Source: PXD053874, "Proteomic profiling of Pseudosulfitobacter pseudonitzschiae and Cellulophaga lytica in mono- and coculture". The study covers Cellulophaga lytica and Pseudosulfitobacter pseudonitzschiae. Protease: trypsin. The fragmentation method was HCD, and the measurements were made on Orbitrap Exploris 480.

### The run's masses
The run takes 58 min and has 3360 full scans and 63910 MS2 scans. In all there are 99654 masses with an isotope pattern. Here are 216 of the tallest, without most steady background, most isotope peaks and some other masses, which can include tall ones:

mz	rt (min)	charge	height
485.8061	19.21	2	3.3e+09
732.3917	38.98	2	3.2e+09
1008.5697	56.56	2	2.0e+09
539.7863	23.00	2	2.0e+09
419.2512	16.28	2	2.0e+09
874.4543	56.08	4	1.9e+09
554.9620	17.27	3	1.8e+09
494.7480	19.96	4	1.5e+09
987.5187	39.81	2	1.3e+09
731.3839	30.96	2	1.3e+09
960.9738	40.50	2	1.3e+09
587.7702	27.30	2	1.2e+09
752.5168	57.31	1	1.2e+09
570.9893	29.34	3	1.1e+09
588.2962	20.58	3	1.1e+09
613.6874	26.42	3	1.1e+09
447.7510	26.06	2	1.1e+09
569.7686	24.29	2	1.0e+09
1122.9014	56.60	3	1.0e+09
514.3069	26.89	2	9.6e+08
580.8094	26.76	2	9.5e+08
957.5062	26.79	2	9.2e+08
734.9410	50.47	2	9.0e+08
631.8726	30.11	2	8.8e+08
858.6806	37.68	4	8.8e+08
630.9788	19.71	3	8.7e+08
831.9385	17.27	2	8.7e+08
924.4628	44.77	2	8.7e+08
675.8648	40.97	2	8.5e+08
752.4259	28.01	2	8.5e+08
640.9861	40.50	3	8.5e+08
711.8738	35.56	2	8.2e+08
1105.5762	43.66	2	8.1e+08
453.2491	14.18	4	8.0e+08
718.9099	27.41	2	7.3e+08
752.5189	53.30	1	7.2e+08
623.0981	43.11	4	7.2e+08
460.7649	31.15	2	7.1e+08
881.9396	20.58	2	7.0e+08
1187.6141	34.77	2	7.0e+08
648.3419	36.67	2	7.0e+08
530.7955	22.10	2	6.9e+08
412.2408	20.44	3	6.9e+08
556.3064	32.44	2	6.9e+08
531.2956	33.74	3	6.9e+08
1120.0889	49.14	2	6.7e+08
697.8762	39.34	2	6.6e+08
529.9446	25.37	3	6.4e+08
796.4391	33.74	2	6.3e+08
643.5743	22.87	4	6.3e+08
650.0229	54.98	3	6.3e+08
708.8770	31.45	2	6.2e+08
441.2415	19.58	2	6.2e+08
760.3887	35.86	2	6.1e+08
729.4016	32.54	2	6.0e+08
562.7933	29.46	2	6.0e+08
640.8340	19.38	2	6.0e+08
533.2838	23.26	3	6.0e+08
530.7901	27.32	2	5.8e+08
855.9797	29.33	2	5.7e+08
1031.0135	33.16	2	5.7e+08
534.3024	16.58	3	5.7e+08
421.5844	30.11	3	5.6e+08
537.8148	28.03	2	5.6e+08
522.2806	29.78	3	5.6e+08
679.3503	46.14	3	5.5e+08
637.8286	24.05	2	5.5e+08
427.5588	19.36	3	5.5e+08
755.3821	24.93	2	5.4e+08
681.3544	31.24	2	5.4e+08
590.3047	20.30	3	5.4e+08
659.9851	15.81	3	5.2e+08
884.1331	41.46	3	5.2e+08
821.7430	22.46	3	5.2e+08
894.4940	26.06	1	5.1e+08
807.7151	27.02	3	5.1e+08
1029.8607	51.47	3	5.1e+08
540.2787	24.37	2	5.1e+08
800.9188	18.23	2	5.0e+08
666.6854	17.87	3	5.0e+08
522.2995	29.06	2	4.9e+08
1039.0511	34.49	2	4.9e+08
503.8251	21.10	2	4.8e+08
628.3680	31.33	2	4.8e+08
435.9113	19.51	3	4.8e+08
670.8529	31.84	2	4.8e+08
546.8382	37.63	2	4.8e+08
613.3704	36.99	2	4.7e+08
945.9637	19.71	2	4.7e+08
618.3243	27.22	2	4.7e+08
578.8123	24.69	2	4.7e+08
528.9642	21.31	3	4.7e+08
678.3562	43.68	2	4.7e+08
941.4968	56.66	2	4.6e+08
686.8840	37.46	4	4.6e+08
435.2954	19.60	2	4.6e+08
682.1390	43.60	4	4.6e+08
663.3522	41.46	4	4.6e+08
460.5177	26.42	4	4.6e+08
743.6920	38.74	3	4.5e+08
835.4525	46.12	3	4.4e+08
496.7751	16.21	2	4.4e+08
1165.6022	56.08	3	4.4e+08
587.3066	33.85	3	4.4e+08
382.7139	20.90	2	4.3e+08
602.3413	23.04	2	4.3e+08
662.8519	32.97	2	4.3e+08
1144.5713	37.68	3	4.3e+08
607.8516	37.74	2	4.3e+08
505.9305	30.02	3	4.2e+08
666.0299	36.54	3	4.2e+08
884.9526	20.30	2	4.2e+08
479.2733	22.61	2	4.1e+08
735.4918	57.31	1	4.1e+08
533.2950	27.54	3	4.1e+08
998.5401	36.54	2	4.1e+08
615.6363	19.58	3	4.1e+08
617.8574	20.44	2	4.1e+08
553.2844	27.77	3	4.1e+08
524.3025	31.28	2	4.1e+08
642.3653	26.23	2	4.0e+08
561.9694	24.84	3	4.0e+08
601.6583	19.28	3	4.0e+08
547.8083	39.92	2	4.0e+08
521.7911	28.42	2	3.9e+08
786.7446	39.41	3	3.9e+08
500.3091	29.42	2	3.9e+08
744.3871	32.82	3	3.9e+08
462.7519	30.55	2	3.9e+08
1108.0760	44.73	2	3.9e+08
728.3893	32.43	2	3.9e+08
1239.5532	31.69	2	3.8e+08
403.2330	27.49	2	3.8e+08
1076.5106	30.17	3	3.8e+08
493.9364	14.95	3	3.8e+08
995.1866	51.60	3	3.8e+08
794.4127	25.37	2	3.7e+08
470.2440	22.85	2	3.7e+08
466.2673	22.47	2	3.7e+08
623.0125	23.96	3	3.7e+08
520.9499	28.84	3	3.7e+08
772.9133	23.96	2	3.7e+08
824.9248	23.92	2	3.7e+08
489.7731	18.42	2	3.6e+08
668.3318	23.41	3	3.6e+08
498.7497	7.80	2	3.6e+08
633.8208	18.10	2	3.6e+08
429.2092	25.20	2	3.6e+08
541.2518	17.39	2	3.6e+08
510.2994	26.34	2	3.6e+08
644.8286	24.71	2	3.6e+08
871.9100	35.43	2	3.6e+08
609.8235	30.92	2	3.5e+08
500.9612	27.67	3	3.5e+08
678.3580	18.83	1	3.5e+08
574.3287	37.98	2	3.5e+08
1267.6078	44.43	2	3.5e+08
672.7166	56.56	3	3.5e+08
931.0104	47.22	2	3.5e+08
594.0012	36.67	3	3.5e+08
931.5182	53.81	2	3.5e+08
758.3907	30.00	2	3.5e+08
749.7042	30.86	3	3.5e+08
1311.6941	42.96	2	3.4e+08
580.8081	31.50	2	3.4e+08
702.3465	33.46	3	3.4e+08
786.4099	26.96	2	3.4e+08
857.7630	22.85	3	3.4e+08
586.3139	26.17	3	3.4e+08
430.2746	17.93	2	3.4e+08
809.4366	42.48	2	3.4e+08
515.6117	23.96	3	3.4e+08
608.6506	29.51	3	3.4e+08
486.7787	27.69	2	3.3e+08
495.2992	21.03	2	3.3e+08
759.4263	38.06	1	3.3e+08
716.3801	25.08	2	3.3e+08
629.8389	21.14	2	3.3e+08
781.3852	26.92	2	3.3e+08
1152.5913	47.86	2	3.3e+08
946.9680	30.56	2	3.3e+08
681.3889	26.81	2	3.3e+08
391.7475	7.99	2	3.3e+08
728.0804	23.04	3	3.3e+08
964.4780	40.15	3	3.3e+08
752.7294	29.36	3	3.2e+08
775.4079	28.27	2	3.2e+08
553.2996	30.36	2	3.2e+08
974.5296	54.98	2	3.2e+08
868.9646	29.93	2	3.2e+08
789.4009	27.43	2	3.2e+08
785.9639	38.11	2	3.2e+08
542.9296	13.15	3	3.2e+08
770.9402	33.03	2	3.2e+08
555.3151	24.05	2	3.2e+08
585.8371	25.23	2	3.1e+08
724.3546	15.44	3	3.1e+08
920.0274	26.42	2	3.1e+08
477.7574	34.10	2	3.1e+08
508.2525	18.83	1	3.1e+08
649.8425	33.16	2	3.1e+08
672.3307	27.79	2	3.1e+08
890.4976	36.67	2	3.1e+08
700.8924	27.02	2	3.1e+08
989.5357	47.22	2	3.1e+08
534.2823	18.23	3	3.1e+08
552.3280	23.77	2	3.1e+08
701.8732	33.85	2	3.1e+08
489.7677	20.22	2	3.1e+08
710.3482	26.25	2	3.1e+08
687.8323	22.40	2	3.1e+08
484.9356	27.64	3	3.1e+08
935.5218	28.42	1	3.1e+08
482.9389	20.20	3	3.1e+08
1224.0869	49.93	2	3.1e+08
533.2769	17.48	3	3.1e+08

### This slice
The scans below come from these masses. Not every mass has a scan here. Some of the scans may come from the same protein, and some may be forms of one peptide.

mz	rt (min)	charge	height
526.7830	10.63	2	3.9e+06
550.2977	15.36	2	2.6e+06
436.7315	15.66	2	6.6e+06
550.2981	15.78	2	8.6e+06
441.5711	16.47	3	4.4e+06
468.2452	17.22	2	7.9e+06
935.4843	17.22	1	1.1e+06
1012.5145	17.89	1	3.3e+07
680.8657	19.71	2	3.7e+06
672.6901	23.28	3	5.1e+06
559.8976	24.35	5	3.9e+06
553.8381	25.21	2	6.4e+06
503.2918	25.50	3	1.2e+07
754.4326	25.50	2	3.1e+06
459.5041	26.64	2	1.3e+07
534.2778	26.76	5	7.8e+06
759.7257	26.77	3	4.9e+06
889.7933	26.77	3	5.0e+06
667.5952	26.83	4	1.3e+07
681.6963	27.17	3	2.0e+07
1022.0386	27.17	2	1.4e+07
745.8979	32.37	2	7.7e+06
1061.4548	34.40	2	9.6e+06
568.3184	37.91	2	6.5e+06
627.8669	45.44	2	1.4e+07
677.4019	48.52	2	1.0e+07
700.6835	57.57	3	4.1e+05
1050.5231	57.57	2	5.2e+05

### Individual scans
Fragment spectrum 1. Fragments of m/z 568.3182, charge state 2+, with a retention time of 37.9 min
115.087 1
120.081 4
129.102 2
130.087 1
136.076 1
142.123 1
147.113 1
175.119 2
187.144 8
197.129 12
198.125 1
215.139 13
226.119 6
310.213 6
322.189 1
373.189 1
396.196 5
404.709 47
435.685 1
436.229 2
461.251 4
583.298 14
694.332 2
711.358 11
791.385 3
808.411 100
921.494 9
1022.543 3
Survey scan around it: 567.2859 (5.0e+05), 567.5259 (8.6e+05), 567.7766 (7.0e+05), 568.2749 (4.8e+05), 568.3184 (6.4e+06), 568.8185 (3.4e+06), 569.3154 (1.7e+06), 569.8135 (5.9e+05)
Candidate peptides:
1. LTIPQFNFR [confident, 99%]
Source protein: Outermembrane protein (Celly_1401, F0RHW4)
Annotation: 175.119 y_1 | 322.189 y_2 | 436.229 y_3 | 583.298 y_4 | 711.358 y_5 | 808.411 y_6 | 404.709 y_6++ | 921.494 y_7 | 461.251 y_7++ | 1022.543 y_8 | 215.139 b_2 | 694.332 y_5-NH3 | 791.385 y_6-NH3 | 396.196 y_6-NH3++ | 197.129 b_2-H2O | 310.213 b_3-H2O | 187.144 a_2 | 198.125 int. PQ-CO | 226.119 int. PQ | 373.189 int. PQF | 120.081 imm(F)

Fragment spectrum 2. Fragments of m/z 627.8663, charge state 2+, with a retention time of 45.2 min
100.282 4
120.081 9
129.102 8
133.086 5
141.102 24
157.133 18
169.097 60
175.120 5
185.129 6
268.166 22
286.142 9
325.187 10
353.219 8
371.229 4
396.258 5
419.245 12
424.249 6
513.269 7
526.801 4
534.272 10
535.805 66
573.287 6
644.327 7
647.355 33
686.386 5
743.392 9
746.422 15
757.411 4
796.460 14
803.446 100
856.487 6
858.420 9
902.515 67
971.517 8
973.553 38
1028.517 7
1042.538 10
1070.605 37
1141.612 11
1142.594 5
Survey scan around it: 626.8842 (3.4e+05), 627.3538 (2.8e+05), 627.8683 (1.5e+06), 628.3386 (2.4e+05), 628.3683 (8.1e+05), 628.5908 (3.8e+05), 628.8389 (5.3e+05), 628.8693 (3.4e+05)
Candidate peptides:
1. ALPAVGVLDMLR [confident, 99%]
Source protein: prolyl oligopeptidase (Celly_1179, F0RG41)
Annotation: 175.120 y_1 | 419.245 y_3 | 534.272 y_4 | 647.355 y_5 | 746.422 y_6 | 803.446 y_7 | 902.515 y_8 | 973.553 y_9 | 1070.605 y_10 | 535.805 y_10++ | 185.129 b_2 | 353.219 b_4 | 526.801 y_10-H2O++ | 157.133 a_2 | 141.102 int. PA-CO | 169.097 int. PA | 268.166 int. PAV | 325.187 int. PAVG

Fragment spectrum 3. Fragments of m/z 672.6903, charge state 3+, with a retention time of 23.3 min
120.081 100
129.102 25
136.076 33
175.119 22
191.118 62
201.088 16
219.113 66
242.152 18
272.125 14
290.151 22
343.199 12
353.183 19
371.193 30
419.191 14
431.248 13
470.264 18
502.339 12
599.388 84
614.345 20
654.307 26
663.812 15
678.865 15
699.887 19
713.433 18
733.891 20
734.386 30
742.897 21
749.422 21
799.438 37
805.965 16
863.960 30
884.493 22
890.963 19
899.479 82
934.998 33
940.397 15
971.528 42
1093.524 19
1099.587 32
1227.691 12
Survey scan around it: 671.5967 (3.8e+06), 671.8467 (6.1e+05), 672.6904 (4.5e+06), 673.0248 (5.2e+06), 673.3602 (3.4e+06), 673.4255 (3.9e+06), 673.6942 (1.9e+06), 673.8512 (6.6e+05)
Candidate peptides:
1. FAAELQEKQSGNNPTLIR [confident, 99%]
Source protein: prolyl oligopeptidase (Celly_1179, F0RG41)
Annotation: 175.119 y_1 | 502.339 y_4 | 599.388 y_5 | 713.433 y_6 | 884.493 y_8 | 971.528 y_9 | 1099.587 y_10 | 1227.691 y_11 | 614.345 y_11++ | 678.865 y_12++ | 742.897 y_13++ | 799.438 y_14++ | 863.960 y_15++ | 899.479 y_16++ | 934.998 y_17++ | 219.113 b_2 | 290.151 b_3 | 419.191 b_4 | 733.891 y_13-H2O++ | 734.386 y_13-NH3++ | 890.963 y_16-NH3++ | 191.118 a_2 | 201.088 int. AE | 242.152 int. LQ | 272.125 int. AAE | 353.183 int. ELQ-H2O | 371.193 int. ELQ | 120.081 imm(F)

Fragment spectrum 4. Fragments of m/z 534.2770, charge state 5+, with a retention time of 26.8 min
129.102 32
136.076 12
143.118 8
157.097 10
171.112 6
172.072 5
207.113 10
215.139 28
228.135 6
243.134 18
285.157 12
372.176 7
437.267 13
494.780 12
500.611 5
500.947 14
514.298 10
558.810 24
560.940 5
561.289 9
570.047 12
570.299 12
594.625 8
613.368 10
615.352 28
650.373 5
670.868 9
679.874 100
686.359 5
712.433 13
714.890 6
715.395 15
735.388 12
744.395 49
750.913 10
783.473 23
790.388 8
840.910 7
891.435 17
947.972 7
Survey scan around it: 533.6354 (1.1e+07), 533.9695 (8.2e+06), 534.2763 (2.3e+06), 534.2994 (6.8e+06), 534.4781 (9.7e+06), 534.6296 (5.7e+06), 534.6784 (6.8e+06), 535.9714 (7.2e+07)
Candidate peptides:
1. GVAYPATLITTGDHDDRVVPAHSFK [probable, 90%]
Source protein: prolyl oligopeptidase (Celly_1179, F0RG41)
Annotation: 686.359 y_6 | 790.388 y_14++ | 840.910 y_15++ | 560.940 y_15+++ | 891.435 y_16++ | 594.625 y_16+++ | 947.972 y_17++ | 157.097 b_2 | 228.135 b_3 | 129.102 a_2 | 136.076 imm(Y)
Probably co-isolated: NGLAVVPIER, charge 2, m/z 534.32; its peaks: 172.072 b_2 | 285.157 b_3 | 514.298 y_4 | 613.368 y_5 | 712.433 y_6 | 783.473 y_7

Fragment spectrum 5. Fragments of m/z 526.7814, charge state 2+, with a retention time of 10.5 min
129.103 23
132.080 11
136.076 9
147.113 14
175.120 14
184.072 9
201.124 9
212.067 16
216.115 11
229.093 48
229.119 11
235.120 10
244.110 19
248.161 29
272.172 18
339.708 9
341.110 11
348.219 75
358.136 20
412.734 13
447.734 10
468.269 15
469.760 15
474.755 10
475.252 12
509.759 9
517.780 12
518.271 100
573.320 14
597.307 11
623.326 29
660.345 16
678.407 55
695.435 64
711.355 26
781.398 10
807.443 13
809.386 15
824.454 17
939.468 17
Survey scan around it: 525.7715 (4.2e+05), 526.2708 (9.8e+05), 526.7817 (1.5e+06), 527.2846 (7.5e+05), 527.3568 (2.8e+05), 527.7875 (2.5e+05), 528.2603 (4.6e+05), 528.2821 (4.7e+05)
Candidate peptides:
1. IDINAGHGAGK [confident, 99%]
Source protein: prolyl oligopeptidase (Celly_1179, F0RG41)
Annotation: 147.113 y_1 | 597.307 y_7 | 711.355 y_8 | 939.468 y_10 | 229.119 b_2 | 129.103 y_1-H2O | 201.124 a_2 | 517.780 p-H2O++ | 518.271 p-NH3++

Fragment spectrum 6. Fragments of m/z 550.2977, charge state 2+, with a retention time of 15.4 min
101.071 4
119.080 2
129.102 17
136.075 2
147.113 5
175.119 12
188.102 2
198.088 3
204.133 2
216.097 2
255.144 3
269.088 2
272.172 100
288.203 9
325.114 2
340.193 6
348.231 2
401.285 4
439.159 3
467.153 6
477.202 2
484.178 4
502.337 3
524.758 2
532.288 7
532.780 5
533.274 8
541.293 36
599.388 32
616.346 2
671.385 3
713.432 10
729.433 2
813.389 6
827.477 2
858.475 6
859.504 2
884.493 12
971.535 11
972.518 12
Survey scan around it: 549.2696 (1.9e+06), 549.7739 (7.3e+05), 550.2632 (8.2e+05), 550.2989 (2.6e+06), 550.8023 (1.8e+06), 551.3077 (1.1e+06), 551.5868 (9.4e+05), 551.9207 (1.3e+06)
Compared with scan 3, the neutral mass is about 916.47 Da lighter. Shared peaks include that scan's y_1, y_4, y_5, y_6, y_8 and y_9.
Candidate peptides:
1. QSGNNPTLIR [confident, 99%]
Source protein: prolyl oligopeptidase (Celly_1179, F0RG41)
Annotation: 175.119 y_1 | 288.203 y_2 | 401.285 y_3 | 502.337 y_4 | 599.388 y_5 | 713.432 y_6 | 827.477 y_7 | 884.493 y_8 | 971.535 y_9 | 216.097 b_2 | 198.088 b_2-H2O | 484.178 b_5-NH3 | 101.071 a_1 | 188.102 a_2 | 541.293 p-H2O++

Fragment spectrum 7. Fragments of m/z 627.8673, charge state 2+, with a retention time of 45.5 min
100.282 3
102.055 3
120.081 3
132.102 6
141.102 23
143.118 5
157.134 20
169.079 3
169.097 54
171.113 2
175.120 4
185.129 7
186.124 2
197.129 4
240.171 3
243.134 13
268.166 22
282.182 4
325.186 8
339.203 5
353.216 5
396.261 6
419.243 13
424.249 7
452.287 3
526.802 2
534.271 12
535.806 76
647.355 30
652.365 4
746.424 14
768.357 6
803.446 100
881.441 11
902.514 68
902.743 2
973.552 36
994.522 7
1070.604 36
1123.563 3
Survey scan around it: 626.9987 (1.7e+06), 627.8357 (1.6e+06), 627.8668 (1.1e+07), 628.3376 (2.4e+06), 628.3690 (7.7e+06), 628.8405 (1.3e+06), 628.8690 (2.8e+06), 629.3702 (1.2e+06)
Same precursor as scan 2 and at about the same time. Recurring here: scan 2's y_4, y_5, y_6, y_7, y_8, y_9, y_10 and y_10++.
Candidate peptides:
1. ALPAVGVLDMLR [confident, 99%]
Source protein: prolyl oligopeptidase (Celly_1179, F0RG41)
Annotation: 175.120 y_1 | 419.243 y_3 | 534.271 y_4 | 647.355 y_5 | 746.424 y_6 | 803.446 y_7 | 902.514 y_8 | 973.552 y_9 | 1070.604 y_10 | 535.806 y_10++ | 185.129 b_2 | 282.182 b_3 | 353.216 b_4 | 452.287 b_5 | 526.802 y_10-H2O++ | 157.134 a_2 | 141.102 int. PA-CO | 143.118 int. AV-CO | 169.097 int. PA | 171.113 int. AV | 268.166 int. PAV | 325.186 int. PAVG

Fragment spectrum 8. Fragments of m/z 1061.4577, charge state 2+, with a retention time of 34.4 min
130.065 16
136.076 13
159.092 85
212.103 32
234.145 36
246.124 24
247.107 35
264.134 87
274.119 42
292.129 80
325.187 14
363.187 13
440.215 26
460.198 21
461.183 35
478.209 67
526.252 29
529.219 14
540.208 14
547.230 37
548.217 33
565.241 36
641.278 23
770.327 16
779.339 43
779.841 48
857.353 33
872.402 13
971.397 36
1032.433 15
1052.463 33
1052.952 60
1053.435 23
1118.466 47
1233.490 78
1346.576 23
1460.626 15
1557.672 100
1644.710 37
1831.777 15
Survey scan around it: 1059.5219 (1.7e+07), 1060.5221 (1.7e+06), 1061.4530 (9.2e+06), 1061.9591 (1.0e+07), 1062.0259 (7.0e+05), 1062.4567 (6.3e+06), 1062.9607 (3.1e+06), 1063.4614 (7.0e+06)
Candidate peptides:
1. QYWSPNIDFNSEDYESK [confident, 99%]
Source protein: prolyl oligopeptidase (Celly_1179, F0RG41)
Annotation: 234.145 y_2 | 363.187 y_3 | 526.252 y_4 | 641.278 y_5 | 770.327 y_6 | 857.353 y_7 | 971.397 y_8 | 1118.466 y_9 | 1233.490 y_10 | 1346.576 y_11 | 1460.626 y_12 | 1557.672 y_13 | 779.339 y_13++ | 1644.710 y_14 | 292.129 b_2 | 478.209 b_3 | 565.241 b_4 | 274.119 b_2-H2O | 460.198 b_3-H2O | 461.183 b_3-NH3 | 547.230 b_4-H2O | 548.217 b_4-NH3 | 872.402 b_7-NH3 | 264.134 a_2 | 1052.952 p-NH3++ | 212.103 int. PN | 325.187 int. PNI | 440.215 int. PNID | 136.076 imm(Y) | 159.092 imm(W) | 779.841 y_13++ isotope

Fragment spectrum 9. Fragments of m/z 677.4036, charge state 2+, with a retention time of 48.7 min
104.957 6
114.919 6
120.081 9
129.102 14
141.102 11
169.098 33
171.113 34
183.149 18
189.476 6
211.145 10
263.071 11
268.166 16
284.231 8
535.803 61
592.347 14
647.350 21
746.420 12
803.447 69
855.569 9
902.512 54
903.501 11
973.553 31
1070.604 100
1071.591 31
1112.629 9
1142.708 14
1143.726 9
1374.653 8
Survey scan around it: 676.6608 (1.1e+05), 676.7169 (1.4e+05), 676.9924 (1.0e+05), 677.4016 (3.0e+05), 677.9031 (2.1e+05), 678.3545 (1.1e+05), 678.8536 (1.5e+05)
Against scan 7, the neutral mass is about 99.07 Da heavier. Recurring here: that scan's y_5, y_6, y_7, y_8, y_9, y_10 and y_10++.
Candidate peptides:
1. VALPAVGVLDMLR [confident, 99%]
Source protein: prolyl oligopeptidase (Celly_1179, F0RG41)
Annotation: 647.350 y_5 | 746.420 y_6 | 803.447 y_7 | 902.512 y_8 | 973.553 y_9 | 1070.604 y_10 | 535.803 y_10++ | 592.347 y_11++ | 171.113 b_2 | 141.102 int. PA-CO | 169.098 int. PA | 183.149 int. LP-CO | 211.145 int. LP | 268.166 int. PAV

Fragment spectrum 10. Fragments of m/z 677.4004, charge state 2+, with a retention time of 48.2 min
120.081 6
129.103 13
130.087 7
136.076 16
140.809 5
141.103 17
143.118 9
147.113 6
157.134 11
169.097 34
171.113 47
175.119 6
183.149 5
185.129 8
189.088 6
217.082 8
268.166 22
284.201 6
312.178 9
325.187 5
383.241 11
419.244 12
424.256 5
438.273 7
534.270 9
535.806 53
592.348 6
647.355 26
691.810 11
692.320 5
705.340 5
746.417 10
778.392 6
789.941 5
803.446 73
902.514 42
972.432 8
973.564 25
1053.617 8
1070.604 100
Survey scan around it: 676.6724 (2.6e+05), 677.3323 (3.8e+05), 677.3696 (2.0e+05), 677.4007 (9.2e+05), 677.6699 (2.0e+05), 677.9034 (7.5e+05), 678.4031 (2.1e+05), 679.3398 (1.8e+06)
Same precursor as scan 9. The peaks in common include that scan's b_2, y_5, y_6, y_7, y_8, y_10, y_10++ and y_11++.
Candidate peptides:
1. VALPAVGVLDMLR [confident, 99%]
Source protein: prolyl oligopeptidase (Celly_1179, F0RG41)
Annotation: 175.119 y_1 | 419.244 y_3 | 534.270 y_4 | 647.355 y_5 | 746.417 y_6 | 803.446 y_7 | 902.514 y_8 | 1070.604 y_10 | 535.806 y_10++ | 592.348 y_11++ | 171.113 b_2 | 284.201 b_3 | 143.118 a_2 | 141.103 int. PA-CO | 157.134 int. AL-CO | 169.097 int. PA | 185.129 int. AL | 268.166 int. PAV | 325.187 int. PAVG | 424.256 int. PAVGV

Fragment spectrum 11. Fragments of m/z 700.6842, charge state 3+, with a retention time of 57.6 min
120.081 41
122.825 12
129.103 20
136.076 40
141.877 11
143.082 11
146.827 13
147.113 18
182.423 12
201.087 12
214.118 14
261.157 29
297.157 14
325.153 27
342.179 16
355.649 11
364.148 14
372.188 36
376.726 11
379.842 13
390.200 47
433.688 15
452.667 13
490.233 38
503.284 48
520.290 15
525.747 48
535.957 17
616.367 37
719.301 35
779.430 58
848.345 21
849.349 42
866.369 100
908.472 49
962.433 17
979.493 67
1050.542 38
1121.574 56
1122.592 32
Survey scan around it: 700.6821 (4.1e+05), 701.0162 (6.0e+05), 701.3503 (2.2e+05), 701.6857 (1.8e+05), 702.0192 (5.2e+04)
Candidate peptides:
1. QNVFDDFIAAAEYLIENK [confident, 99%]
Source protein: prolyl oligopeptidase (Celly_1179, F0RG41)
Annotation: 147.113 y_1 | 261.157 y_2 | 390.200 y_3 | 503.284 y_4 | 616.367 y_5 | 779.430 y_6 | 908.472 y_7 | 979.493 y_8 | 1050.542 y_9 | 1121.574 y_10 | 342.179 b_3 | 719.301 b_6 | 866.369 b_7 | 129.103 y_1-H2O | 372.188 y_3-H2O | 325.153 b_3-NH3 | 848.345 b_7-H2O | 849.349 b_7-NH3 | 962.433 b_8-NH3 | 143.082 int. AA | 201.087 int. AE | 214.118 int. NV | 364.148 int. AEY | 120.081 imm(F) | 136.076 imm(Y)

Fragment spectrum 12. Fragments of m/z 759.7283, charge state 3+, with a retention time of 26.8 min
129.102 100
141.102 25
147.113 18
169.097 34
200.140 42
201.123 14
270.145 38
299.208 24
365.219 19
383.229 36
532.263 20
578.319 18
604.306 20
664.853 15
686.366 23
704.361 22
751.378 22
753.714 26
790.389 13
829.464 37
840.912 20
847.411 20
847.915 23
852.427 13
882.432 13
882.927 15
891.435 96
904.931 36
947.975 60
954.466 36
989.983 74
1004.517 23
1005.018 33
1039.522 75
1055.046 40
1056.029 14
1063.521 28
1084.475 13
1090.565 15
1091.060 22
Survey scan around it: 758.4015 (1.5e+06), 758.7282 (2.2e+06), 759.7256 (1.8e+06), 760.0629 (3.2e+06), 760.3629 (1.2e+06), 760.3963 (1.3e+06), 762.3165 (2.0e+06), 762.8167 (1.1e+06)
Against scan 4, this peptide measures about 390.19 Da lighter. The two peak together, so the shorter may have broken off the longer in the ion source. Shared peaks include that scan's y_6, y_14++, y_15++, y_16++ and y_17++.
Candidate peptides:
1. PATLITTGDHDDRVVPAHSFK [confident, 99%]
Source protein: prolyl oligopeptidase (Celly_1179, F0RG41)
Annotation: 147.113 y_1 | 686.366 y_6 | 578.319 y_10++ | 704.361 y_12++ | 790.389 y_14++ | 840.912 y_15++ | 891.435 y_16++ | 947.975 y_17++ | 1004.517 y_18++ | 1055.046 y_19++ | 1090.565 y_20++ | 169.097 b_2 | 270.145 b_3 | 383.229 b_4 | 129.102 y_1-H2O | 882.432 y_16-H2O++ | 882.927 y_16-NH3++ | 365.219 b_4-H2O | 141.102 a_2 | 1005.018 y_18++ isotope | 1091.060 y_20++ isotope

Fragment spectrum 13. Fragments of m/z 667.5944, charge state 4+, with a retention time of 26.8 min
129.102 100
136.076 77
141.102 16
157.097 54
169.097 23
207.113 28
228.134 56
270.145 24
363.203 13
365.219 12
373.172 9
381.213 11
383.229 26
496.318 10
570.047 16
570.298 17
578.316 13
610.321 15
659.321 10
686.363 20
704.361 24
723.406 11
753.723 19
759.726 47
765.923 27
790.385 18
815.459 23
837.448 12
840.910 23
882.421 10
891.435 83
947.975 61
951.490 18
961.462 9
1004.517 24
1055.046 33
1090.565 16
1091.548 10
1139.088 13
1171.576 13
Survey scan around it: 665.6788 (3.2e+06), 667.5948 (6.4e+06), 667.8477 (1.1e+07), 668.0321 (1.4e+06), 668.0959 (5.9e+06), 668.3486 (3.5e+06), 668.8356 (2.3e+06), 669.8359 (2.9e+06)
The same neutral mass as scan 4, at another charge and at about the same time. Shared peaks include scan 4's b_2, b_3, y_6, y_14++, y_15++, y_16++ and y_17++.
Candidate peptides:
1. GVAYPATLITTGDHDDRVVPAHSFK [confident, 99%]
Source protein: prolyl oligopeptidase (Celly_1179, F0RG41)
Annotation: 381.213 y_3 | 686.363 y_6 | 578.316 y_10++ | 704.361 y_12++ | 790.385 y_14++ | 840.910 y_15++ | 891.435 y_16++ | 947.975 y_17++ | 1004.517 y_18++ | 1055.046 y_19++ | 1090.565 y_20++ | 1139.088 y_21++ | 759.726 y_21+++ | 157.097 b_2 | 228.134 b_3 | 363.203 y_3-H2O | 882.421 y_16-H2O++ | 129.102 a_2 | 141.102 int. PA-CO | 169.097 int. PA | 270.145 int. PAT | 383.229 int. PATL | 136.076 imm(Y)

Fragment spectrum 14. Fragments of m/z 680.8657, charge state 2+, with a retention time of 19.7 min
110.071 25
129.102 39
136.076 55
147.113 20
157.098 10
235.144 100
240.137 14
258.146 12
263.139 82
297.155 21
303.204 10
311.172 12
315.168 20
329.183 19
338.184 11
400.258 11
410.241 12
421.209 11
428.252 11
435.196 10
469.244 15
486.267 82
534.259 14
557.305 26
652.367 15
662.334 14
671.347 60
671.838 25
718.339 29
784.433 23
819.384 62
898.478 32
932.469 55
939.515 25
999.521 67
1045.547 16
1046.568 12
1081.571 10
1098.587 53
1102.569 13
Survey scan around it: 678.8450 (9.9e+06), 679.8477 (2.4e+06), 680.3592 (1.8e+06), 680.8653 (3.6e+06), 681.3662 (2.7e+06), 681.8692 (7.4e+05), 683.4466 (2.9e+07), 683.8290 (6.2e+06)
Candidate peptides:
1. YVVTNLNAPNQK [confident, 99%]
Source protein: prolyl oligopeptidase (Celly_1179, F0RG41)
Annotation: 147.113 y_1 | 486.267 y_4 | 557.305 y_5 | 671.347 y_6 | 784.433 y_7 | 898.478 y_8 | 999.521 y_9 | 1098.587 y_10 | 263.139 b_2 | 129.102 y_1-H2O | 258.146 y_2-NH3 | 469.244 y_4-NH3 | 1081.571 y_10-NH3 | 235.144 a_2 | 297.155 int. VTN-H2O | 311.172 int. TNL-H2O | 315.168 int. VTN | 329.183 int. TNL | 428.252 int. VTNL | 136.076 imm(Y)

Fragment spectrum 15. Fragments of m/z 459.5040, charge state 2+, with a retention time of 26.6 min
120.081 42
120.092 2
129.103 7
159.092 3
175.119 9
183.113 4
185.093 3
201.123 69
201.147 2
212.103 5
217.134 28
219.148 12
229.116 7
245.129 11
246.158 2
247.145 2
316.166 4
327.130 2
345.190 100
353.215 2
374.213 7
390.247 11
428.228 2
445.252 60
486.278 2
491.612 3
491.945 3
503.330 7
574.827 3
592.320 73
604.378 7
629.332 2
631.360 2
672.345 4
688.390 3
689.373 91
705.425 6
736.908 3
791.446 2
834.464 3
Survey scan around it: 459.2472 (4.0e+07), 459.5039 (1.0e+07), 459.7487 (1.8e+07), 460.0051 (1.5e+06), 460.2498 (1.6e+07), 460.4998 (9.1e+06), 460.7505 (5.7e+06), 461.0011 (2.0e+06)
Candidate peptides: no confident match

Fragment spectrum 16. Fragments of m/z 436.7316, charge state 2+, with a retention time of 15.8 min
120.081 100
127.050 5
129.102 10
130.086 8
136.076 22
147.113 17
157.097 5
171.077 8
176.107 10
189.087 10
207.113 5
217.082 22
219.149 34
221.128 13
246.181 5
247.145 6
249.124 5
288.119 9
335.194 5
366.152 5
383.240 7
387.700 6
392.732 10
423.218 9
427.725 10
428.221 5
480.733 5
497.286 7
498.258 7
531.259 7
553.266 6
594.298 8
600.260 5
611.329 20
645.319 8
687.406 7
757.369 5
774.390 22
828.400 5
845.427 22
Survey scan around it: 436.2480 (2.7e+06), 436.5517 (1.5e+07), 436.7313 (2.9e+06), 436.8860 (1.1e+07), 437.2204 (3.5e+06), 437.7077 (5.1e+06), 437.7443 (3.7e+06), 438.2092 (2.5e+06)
Candidate peptides:
1. QVFYTSK [confident, 98%]
Source protein: prolyl oligopeptidase (Celly_1179, F0RG41)
Annotation: 147.113 y_1 | 335.194 y_3 | 498.258 y_4 | 645.319 y_5 | 129.102 y_1-H2O | 130.086 y_1-NH3 | 427.725 p-H2O++ | 428.221 p-NH3++ | 120.081 imm(F) | 136.076 imm(Y)
Probably co-isolated: VFTDAYNNHVK, charge 3, m/z 436.55; its peaks: 246.181 y_2 | 247.145 b_2 | 383.240 y_3 | 497.286 y_4 | 611.329 y_5 | 774.390 y_6 | 845.427 y_7

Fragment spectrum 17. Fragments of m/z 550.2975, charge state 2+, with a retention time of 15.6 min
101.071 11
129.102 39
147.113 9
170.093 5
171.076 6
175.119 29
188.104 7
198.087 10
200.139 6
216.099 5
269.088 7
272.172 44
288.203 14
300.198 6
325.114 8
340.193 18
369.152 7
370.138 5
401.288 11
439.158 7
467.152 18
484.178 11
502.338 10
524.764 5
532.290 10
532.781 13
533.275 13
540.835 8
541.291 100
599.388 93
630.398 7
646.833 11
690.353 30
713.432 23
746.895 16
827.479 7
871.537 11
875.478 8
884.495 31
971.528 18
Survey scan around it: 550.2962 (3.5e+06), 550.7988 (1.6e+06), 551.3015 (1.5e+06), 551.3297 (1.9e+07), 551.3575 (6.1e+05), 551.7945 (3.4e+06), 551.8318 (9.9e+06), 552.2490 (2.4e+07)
Same precursor as scan 6 and at about the same time. The peaks in common include that scan's y_2, y_3, y_4, y_5, y_6, y_7, y_8 and y_9.
Candidate peptides:
1. QSGNNPTLIR [confident, 99%]
Source protein: prolyl oligopeptidase (Celly_1179, F0RG41)
Annotation: 175.119 y_1 | 288.203 y_2 | 401.288 y_3 | 502.338 y_4 | 599.388 y_5 | 300.198 y_5++ | 713.432 y_6 | 827.479 y_7 | 884.495 y_8 | 971.528 y_9 | 216.099 b_2 | 198.087 b_2-H2O | 369.152 b_4-H2O | 370.138 b_4-NH3 | 484.178 b_5-NH3 | 101.071 a_1 | 188.104 a_2 | 541.291 p-H2O++

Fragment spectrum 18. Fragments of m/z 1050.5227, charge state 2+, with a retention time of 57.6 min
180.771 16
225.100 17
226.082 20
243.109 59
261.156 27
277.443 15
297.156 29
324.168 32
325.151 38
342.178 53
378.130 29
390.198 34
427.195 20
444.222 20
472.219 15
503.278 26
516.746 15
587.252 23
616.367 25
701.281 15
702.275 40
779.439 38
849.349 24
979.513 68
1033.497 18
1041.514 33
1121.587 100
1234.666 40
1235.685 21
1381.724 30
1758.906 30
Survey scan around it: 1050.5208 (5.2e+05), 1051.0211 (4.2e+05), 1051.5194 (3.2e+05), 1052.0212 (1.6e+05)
The same neutral mass as scan 11, in a different charge state and at about the same time. The peaks in common include scan 11's b_3, y_2, y_3, y_4, y_5, y_6, y_8 and y_10.
Candidate peptides:
1. QNVFDDFIAAAEYLIENK [confident, 99%]
Source protein: prolyl oligopeptidase (Celly_1179, F0RG41)
Annotation: 261.156 y_2 | 390.198 y_3 | 503.278 y_4 | 616.367 y_5 | 779.439 y_6 | 979.513 y_8 | 1121.587 y_10 | 1234.666 y_11 | 1381.724 y_12 | 243.109 b_2 | 342.178 b_3 | 225.100 b_2-H2O | 226.082 b_2-NH3 | 324.168 b_3-H2O | 325.151 b_3-NH3 | 472.219 b_4-NH3 | 587.252 b_5-NH3 | 701.281 b_6-H2O | 702.275 b_6-NH3 | 849.349 b_7-NH3 | 1041.514 p-H2O++ | 378.130 int. FDD

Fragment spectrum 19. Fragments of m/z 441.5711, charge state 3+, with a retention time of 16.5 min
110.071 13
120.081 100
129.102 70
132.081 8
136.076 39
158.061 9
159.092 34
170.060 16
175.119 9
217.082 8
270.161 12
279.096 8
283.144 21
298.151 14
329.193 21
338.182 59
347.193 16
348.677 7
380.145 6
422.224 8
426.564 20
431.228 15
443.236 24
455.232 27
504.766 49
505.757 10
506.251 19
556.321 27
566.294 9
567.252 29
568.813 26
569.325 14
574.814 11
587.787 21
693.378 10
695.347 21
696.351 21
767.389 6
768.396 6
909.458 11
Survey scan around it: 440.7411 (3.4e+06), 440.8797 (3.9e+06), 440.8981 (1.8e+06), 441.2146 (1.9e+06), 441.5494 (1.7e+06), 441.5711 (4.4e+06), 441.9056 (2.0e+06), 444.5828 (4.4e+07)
Candidate peptides:
1. WKVSEHLNPGR [confident, 99%]
Source protein: Outermembrane protein (Celly_1401, F0RHW4)
Annotation: 175.119 y_1 | 329.193 y_3 | 443.236 y_4 | 556.321 y_5 | 693.378 y_6 | 347.193 y_6++ | 909.458 y_8 | 455.232 y_8++ | 504.766 y_9++ | 568.813 y_10++ | 767.389 b_6 | 110.071 imm(H) | 159.092 imm(W) | 768.396 b_6 isotope

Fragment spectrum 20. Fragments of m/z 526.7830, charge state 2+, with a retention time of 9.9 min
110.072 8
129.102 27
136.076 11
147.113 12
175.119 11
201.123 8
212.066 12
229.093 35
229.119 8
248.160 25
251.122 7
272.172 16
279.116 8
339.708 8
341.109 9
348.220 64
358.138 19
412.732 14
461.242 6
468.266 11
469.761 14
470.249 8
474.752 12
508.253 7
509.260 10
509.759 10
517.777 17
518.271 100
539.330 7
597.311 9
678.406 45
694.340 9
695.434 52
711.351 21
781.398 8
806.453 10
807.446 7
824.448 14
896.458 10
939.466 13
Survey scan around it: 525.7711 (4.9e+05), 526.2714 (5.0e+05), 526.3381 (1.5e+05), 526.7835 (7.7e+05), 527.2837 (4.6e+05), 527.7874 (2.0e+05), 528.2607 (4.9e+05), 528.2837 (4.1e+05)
The same precursor as scan 5. Shared peaks include that scan's b_2, y_1, y_7, y_8 and y_10.
Candidate peptides:
1. IDINAGHGAGK [probable, 90%]
Source protein: prolyl oligopeptidase (Celly_1179, F0RG41)
Annotation: 147.113 y_1 | 597.311 y_7 | 711.351 y_8 | 824.448 y_9 | 939.466 y_10 | 229.119 b_2 | 129.102 y_1-H2O | 201.123 a_2 | 517.777 p-H2O++ | 518.271 p-NH3++ | 110.072 imm(H)

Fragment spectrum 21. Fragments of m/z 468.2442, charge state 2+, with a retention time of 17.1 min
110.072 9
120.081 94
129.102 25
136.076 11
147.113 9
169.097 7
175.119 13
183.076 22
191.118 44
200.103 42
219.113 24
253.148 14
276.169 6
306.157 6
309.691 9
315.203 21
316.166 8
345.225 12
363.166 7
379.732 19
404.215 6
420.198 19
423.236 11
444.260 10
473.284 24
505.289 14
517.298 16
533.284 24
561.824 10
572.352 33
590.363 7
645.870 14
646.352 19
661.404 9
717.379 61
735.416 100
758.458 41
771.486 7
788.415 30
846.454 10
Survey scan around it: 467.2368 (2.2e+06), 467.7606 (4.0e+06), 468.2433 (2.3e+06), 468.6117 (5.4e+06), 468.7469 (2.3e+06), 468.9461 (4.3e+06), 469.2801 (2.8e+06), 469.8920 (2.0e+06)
Candidate peptides:
1. FAAELQEK [probable, 90%]
Source protein: prolyl oligopeptidase (Celly_1179, F0RG41)
Annotation: 147.113 y_1 | 404.215 y_3 | 517.298 y_4 | 717.379 y_6 | 788.415 y_7 | 219.113 b_2 | 129.102 y_1-H2O | 191.118 a_2 | 120.081 imm(F)
Probably co-isolated: AQYVQGLR, charge 2, m/z 467.76; its peaks: 175.119 y_1 | 200.103 b_2 | 345.225 y_3 | 363.166 b_3 | 473.284 y_4 | 572.352 y_5 | 735.416 y_6

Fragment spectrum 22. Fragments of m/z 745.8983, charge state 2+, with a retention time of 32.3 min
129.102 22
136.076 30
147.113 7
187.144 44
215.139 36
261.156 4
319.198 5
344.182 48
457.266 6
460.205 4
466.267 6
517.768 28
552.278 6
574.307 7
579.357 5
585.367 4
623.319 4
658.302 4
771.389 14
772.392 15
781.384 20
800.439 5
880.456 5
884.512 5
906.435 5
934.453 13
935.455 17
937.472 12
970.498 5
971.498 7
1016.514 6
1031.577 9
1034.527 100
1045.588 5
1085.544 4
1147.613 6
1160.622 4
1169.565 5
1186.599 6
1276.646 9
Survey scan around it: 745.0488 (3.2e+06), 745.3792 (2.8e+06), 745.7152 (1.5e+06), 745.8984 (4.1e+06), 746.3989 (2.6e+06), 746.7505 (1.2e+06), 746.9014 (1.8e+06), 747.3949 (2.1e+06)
Candidate peptides:
1. TIELPGVGTASGFGGK [confident, 99%]
Source protein: prolyl oligopeptidase (Celly_1179, F0RG41)
Annotation: 147.113 y_1 | 261.156 y_3 | 552.278 y_6 | 623.319 y_7 | 781.384 y_9 | 880.456 y_10 | 937.472 y_11 | 1034.527 y_12 | 517.768 y_12++ | 1147.613 y_13 | 574.307 y_13++ | 1276.646 y_14 | 215.139 b_2 | 344.182 b_3 | 457.266 b_4 | 129.102 y_1-H2O | 1016.514 y_12-H2O | 187.144 a_2
Probably co-isolated: KVEGDELYITNGNGYLFTAK, charge 3, m/z 744.71; its peaks: 319.198 y_3 | 466.267 y_4 | 658.302 b_6 | 771.389 b_7 | 934.453 b_8 | 970.498 y_9

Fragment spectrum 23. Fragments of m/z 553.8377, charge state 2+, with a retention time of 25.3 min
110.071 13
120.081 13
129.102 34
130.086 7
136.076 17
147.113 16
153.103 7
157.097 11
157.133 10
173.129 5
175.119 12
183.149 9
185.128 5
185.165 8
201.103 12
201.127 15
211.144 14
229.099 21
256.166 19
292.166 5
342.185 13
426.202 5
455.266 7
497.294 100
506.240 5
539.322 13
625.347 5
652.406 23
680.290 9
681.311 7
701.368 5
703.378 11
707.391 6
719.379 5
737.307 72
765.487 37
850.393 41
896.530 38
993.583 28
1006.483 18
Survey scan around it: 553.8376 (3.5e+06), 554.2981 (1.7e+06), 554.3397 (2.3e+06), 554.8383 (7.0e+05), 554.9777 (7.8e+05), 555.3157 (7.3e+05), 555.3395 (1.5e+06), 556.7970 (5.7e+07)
Candidate peptides:
1. IPMIITYKK [confident, 99%]
Source protein: prolyl oligopeptidase (Celly_1179, F0RG41)
Annotation: 147.113 y_1 | 539.322 y_4 | 652.406 y_5 | 765.487 y_6 | 896.530 y_7 | 993.583 y_8 | 497.294 y_8++ | 211.144 b_2 | 342.185 b_3 | 455.266 b_4 | 129.102 y_1-H2O | 130.086 y_1-NH3 | 183.149 a_2 | 229.099 int. PM | 292.166 int. YK | 719.379 int. PMIITY | 136.076 imm(Y)

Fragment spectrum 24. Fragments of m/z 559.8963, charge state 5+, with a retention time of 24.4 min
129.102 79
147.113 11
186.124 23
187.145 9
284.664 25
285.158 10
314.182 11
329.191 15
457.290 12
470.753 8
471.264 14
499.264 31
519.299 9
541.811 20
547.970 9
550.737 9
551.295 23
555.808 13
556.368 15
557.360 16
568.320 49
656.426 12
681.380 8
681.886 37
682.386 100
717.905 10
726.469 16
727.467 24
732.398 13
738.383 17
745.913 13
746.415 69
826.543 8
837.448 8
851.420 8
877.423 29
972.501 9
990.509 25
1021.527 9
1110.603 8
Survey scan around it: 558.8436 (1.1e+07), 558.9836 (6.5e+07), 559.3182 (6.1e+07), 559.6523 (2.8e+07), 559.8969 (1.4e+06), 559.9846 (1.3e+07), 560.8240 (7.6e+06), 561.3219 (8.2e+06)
Candidate peptides:
1. KGVAYPATLITTGDHDDRVVPAHSFK [possible, 60%]
Source protein: prolyl oligopeptidase (Celly_1179, F0RG41), if the peptide is right
Annotation: 147.113 y_1 | 186.124 b_2 | 519.299 b_5 | 129.102 y_1-H2O

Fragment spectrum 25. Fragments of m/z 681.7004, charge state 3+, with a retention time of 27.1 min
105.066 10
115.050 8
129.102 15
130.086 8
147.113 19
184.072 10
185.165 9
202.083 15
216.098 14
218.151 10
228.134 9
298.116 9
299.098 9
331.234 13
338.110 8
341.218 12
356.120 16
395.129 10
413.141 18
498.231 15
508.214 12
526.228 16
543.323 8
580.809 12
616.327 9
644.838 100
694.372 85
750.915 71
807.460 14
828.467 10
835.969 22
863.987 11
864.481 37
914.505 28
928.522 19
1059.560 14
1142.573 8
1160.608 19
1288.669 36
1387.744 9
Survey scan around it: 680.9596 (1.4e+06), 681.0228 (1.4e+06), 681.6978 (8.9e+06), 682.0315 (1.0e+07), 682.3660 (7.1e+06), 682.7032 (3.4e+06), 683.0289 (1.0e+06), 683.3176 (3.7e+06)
Candidate peptides:
1. GGSNGGLLVGATMTQRPDLAK [probable, 90%]
Source protein: prolyl oligopeptidase (Celly_1179, F0RG41)
Annotation: 147.113 y_1 | 218.151 y_2 | 331.234 y_3 | 928.522 y_8 | 1059.560 y_9 | 1160.608 y_10 | 580.809 y_10++ | 616.327 y_11++ | 1288.669 y_12 | 644.838 y_12++ | 1387.744 y_13 | 694.372 y_13++ | 750.915 y_14++ | 807.460 y_15++ | 835.969 y_16++ | 864.481 y_17++ | 115.050 b_2 | 202.083 b_3 | 129.102 y_1-H2O | 130.086 y_1-NH3 | 184.072 b_3-H2O | 298.116 b_4-H2O | 299.098 b_4-NH3 | 356.120 b_5-NH3 | 413.141 b_6-NH3 | 526.228 b_7-NH3 | 228.134 int. GGL | 341.218 int. GGLL

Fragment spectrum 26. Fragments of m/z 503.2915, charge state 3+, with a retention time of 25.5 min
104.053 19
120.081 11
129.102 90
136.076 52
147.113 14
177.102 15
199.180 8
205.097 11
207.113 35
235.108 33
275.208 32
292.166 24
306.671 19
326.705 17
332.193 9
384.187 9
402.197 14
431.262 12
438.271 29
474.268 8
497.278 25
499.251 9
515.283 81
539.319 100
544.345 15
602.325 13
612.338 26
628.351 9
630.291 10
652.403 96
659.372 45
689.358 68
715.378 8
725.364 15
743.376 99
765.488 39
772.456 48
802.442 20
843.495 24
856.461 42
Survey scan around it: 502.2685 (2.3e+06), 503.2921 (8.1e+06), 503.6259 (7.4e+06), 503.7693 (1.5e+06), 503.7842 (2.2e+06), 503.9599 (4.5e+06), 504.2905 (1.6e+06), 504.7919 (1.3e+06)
Relative to scan 23, this peptide measures about 401.19 Da heavier. Shared peaks include scan 23's y_1, y_4, y_5 and y_6. Shifted by that mass: scan 23's b_2 to 612.338 (b_6 here), b_3 to 743.376 (b_7 here), b_4 to 856.461 (b_8 here).
Candidate peptides:
1. DGTKIPMIITYKK [confident, 98%]
Source protein: prolyl oligopeptidase (Celly_1179, F0RG41)
Annotation: 147.113 y_1 | 275.208 y_2 | 438.271 y_3 | 539.319 y_4 | 652.403 y_5 | 326.705 y_5++ | 765.488 y_6 | 402.197 b_4 | 515.283 b_5 | 612.338 b_6 | 306.671 b_6++ | 743.376 b_7 | 856.461 b_8 | 129.102 y_1-H2O | 384.187 b_4-H2O | 725.364 b_7-H2O | 715.378 a_7 | 292.166 int. YK | 104.053 imm(M) | 136.076 imm(Y)

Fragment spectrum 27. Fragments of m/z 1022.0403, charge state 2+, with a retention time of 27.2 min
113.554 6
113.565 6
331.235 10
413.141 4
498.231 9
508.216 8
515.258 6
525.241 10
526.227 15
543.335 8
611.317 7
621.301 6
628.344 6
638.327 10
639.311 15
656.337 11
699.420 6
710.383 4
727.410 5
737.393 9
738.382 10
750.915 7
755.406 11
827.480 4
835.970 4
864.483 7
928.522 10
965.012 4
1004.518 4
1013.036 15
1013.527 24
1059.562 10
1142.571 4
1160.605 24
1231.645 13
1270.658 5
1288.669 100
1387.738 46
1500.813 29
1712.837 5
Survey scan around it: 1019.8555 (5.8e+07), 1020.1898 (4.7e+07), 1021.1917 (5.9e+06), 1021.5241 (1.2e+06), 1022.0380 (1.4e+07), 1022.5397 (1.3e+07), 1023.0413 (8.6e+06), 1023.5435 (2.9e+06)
Same neutral mass as scan 25, in a different charge state and at about the same time. Recurring here: that scan's y_8, y_9, y_10, y_12, y_13, y_14++, y_16++ and y_17++.
Candidate peptides:
1. GGSNGGLLVGATMTQRPDLAK [confident, 99%]
Source protein: prolyl oligopeptidase (Celly_1179, F0RG41)
Annotation: 331.235 y_3 | 699.420 y_6 | 827.480 y_7 | 928.522 y_8 | 1059.562 y_9 | 1160.605 y_10 | 1231.645 y_11 | 1288.669 y_12 | 1387.738 y_13 | 1500.813 y_14 | 750.915 y_14++ | 835.970 y_16++ | 864.483 y_17++ | 965.012 y_19++ | 656.337 b_8 | 755.406 b_9 | 1712.837 b_18 | 1270.658 y_12-H2O | 413.141 b_6-NH3 | 525.241 b_7-H2O | 526.227 b_7-NH3 | 638.327 b_8-H2O | 639.311 b_8-NH3 | 737.393 b_9-H2O | 738.382 b_9-NH3 | 628.344 a_8 | 727.410 a_9 | 1013.036 p-H2O++ | 1013.527 p-NH3++

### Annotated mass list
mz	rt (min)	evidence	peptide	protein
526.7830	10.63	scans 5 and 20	IDINAGHGAGK	prolyl oligopeptidase (F0RG41)
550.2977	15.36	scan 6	QSGNNPTLIR	prolyl oligopeptidase (F0RG41)
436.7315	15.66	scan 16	QVFYTSK	prolyl oligopeptidase (F0RG41)
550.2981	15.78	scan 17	QSGNNPTLIR	prolyl oligopeptidase (F0RG41)
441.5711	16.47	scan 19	WKVSEHLNPGR	Outermembrane protein (F0RHW4)
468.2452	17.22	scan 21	FAAELQEK	prolyl oligopeptidase (F0RG41)
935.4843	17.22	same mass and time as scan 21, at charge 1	FAAELQEK	prolyl oligopeptidase (F0RG41)
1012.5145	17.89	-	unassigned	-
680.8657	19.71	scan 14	YVVTNLNAPNQK	prolyl oligopeptidase (F0RG41)
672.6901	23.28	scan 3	FAAELQEKQSGNNPTLIR	prolyl oligopeptidase (F0RG41)
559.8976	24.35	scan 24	KGVAYPATLITTGDHDDRVVPAHSFK (uncertain)	prolyl oligopeptidase (F0RG41), if the peptide is right
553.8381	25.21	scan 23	IPMIITYKK	prolyl oligopeptidase (F0RG41)
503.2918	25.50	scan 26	DGTKIPMIITYKK	prolyl oligopeptidase (F0RG41)
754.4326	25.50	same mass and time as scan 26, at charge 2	DGTKIPMIITYKK	prolyl oligopeptidase (F0RG41)
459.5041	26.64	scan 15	unassigned	-
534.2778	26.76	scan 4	GVAYPATLITTGDHDDRVVPAHSFK	prolyl oligopeptidase (F0RG41)
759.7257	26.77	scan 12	PATLITTGDHDDRVVPAHSFK	prolyl oligopeptidase (F0RG41)
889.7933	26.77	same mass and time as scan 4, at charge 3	GVAYPATLITTGDHDDRVVPAHSFK	prolyl oligopeptidase (F0RG41)
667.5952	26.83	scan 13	GVAYPATLITTGDHDDRVVPAHSFK	prolyl oligopeptidase (F0RG41)
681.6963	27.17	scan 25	GGSNGGLLVGATMTQRPDLAK	prolyl oligopeptidase (F0RG41)
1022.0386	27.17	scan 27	GGSNGGLLVGATMTQRPDLAK	prolyl oligopeptidase (F0RG41)
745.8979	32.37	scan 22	TIELPGVGTASGFGGK	prolyl oligopeptidase (F0RG41)
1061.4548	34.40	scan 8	QYWSPNIDFNSEDYESK	prolyl oligopeptidase (F0RG41)
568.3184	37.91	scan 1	LTIPQFNFR	Outermembrane protein (F0RHW4)
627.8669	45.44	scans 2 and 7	ALPAVGVLDMLR	prolyl oligopeptidase (F0RG41)
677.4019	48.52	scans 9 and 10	VALPAVGVLDMLR	prolyl oligopeptidase (F0RG41)
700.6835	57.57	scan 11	QNVFDDFIAAAEYLIENK	prolyl oligopeptidase (F0RG41)
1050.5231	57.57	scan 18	QNVFDDFIAAAEYLIENK	prolyl oligopeptidase (F0RG41)

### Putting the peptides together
- Scans 1 and 19: 2 peptides of Outermembrane protein (Celly_1401, F0RHW4). These scans cover residues 73-92 of its 284 residues.
- Scans 2, 3, 4, 5, 6, 7, 8, 9, 10, 11, 12, 13, 14, 16, 17, 18, 20, 21, 22, 23, 25, 26 and 27: 16 peptides of prolyl oligopeptidase (Celly_1179, F0RG41). These scans cover residues 310-321, 379-394, 425-461, 526-543, 554-587 and 626-679 of its 715 residues. Scan 24 may belong here too.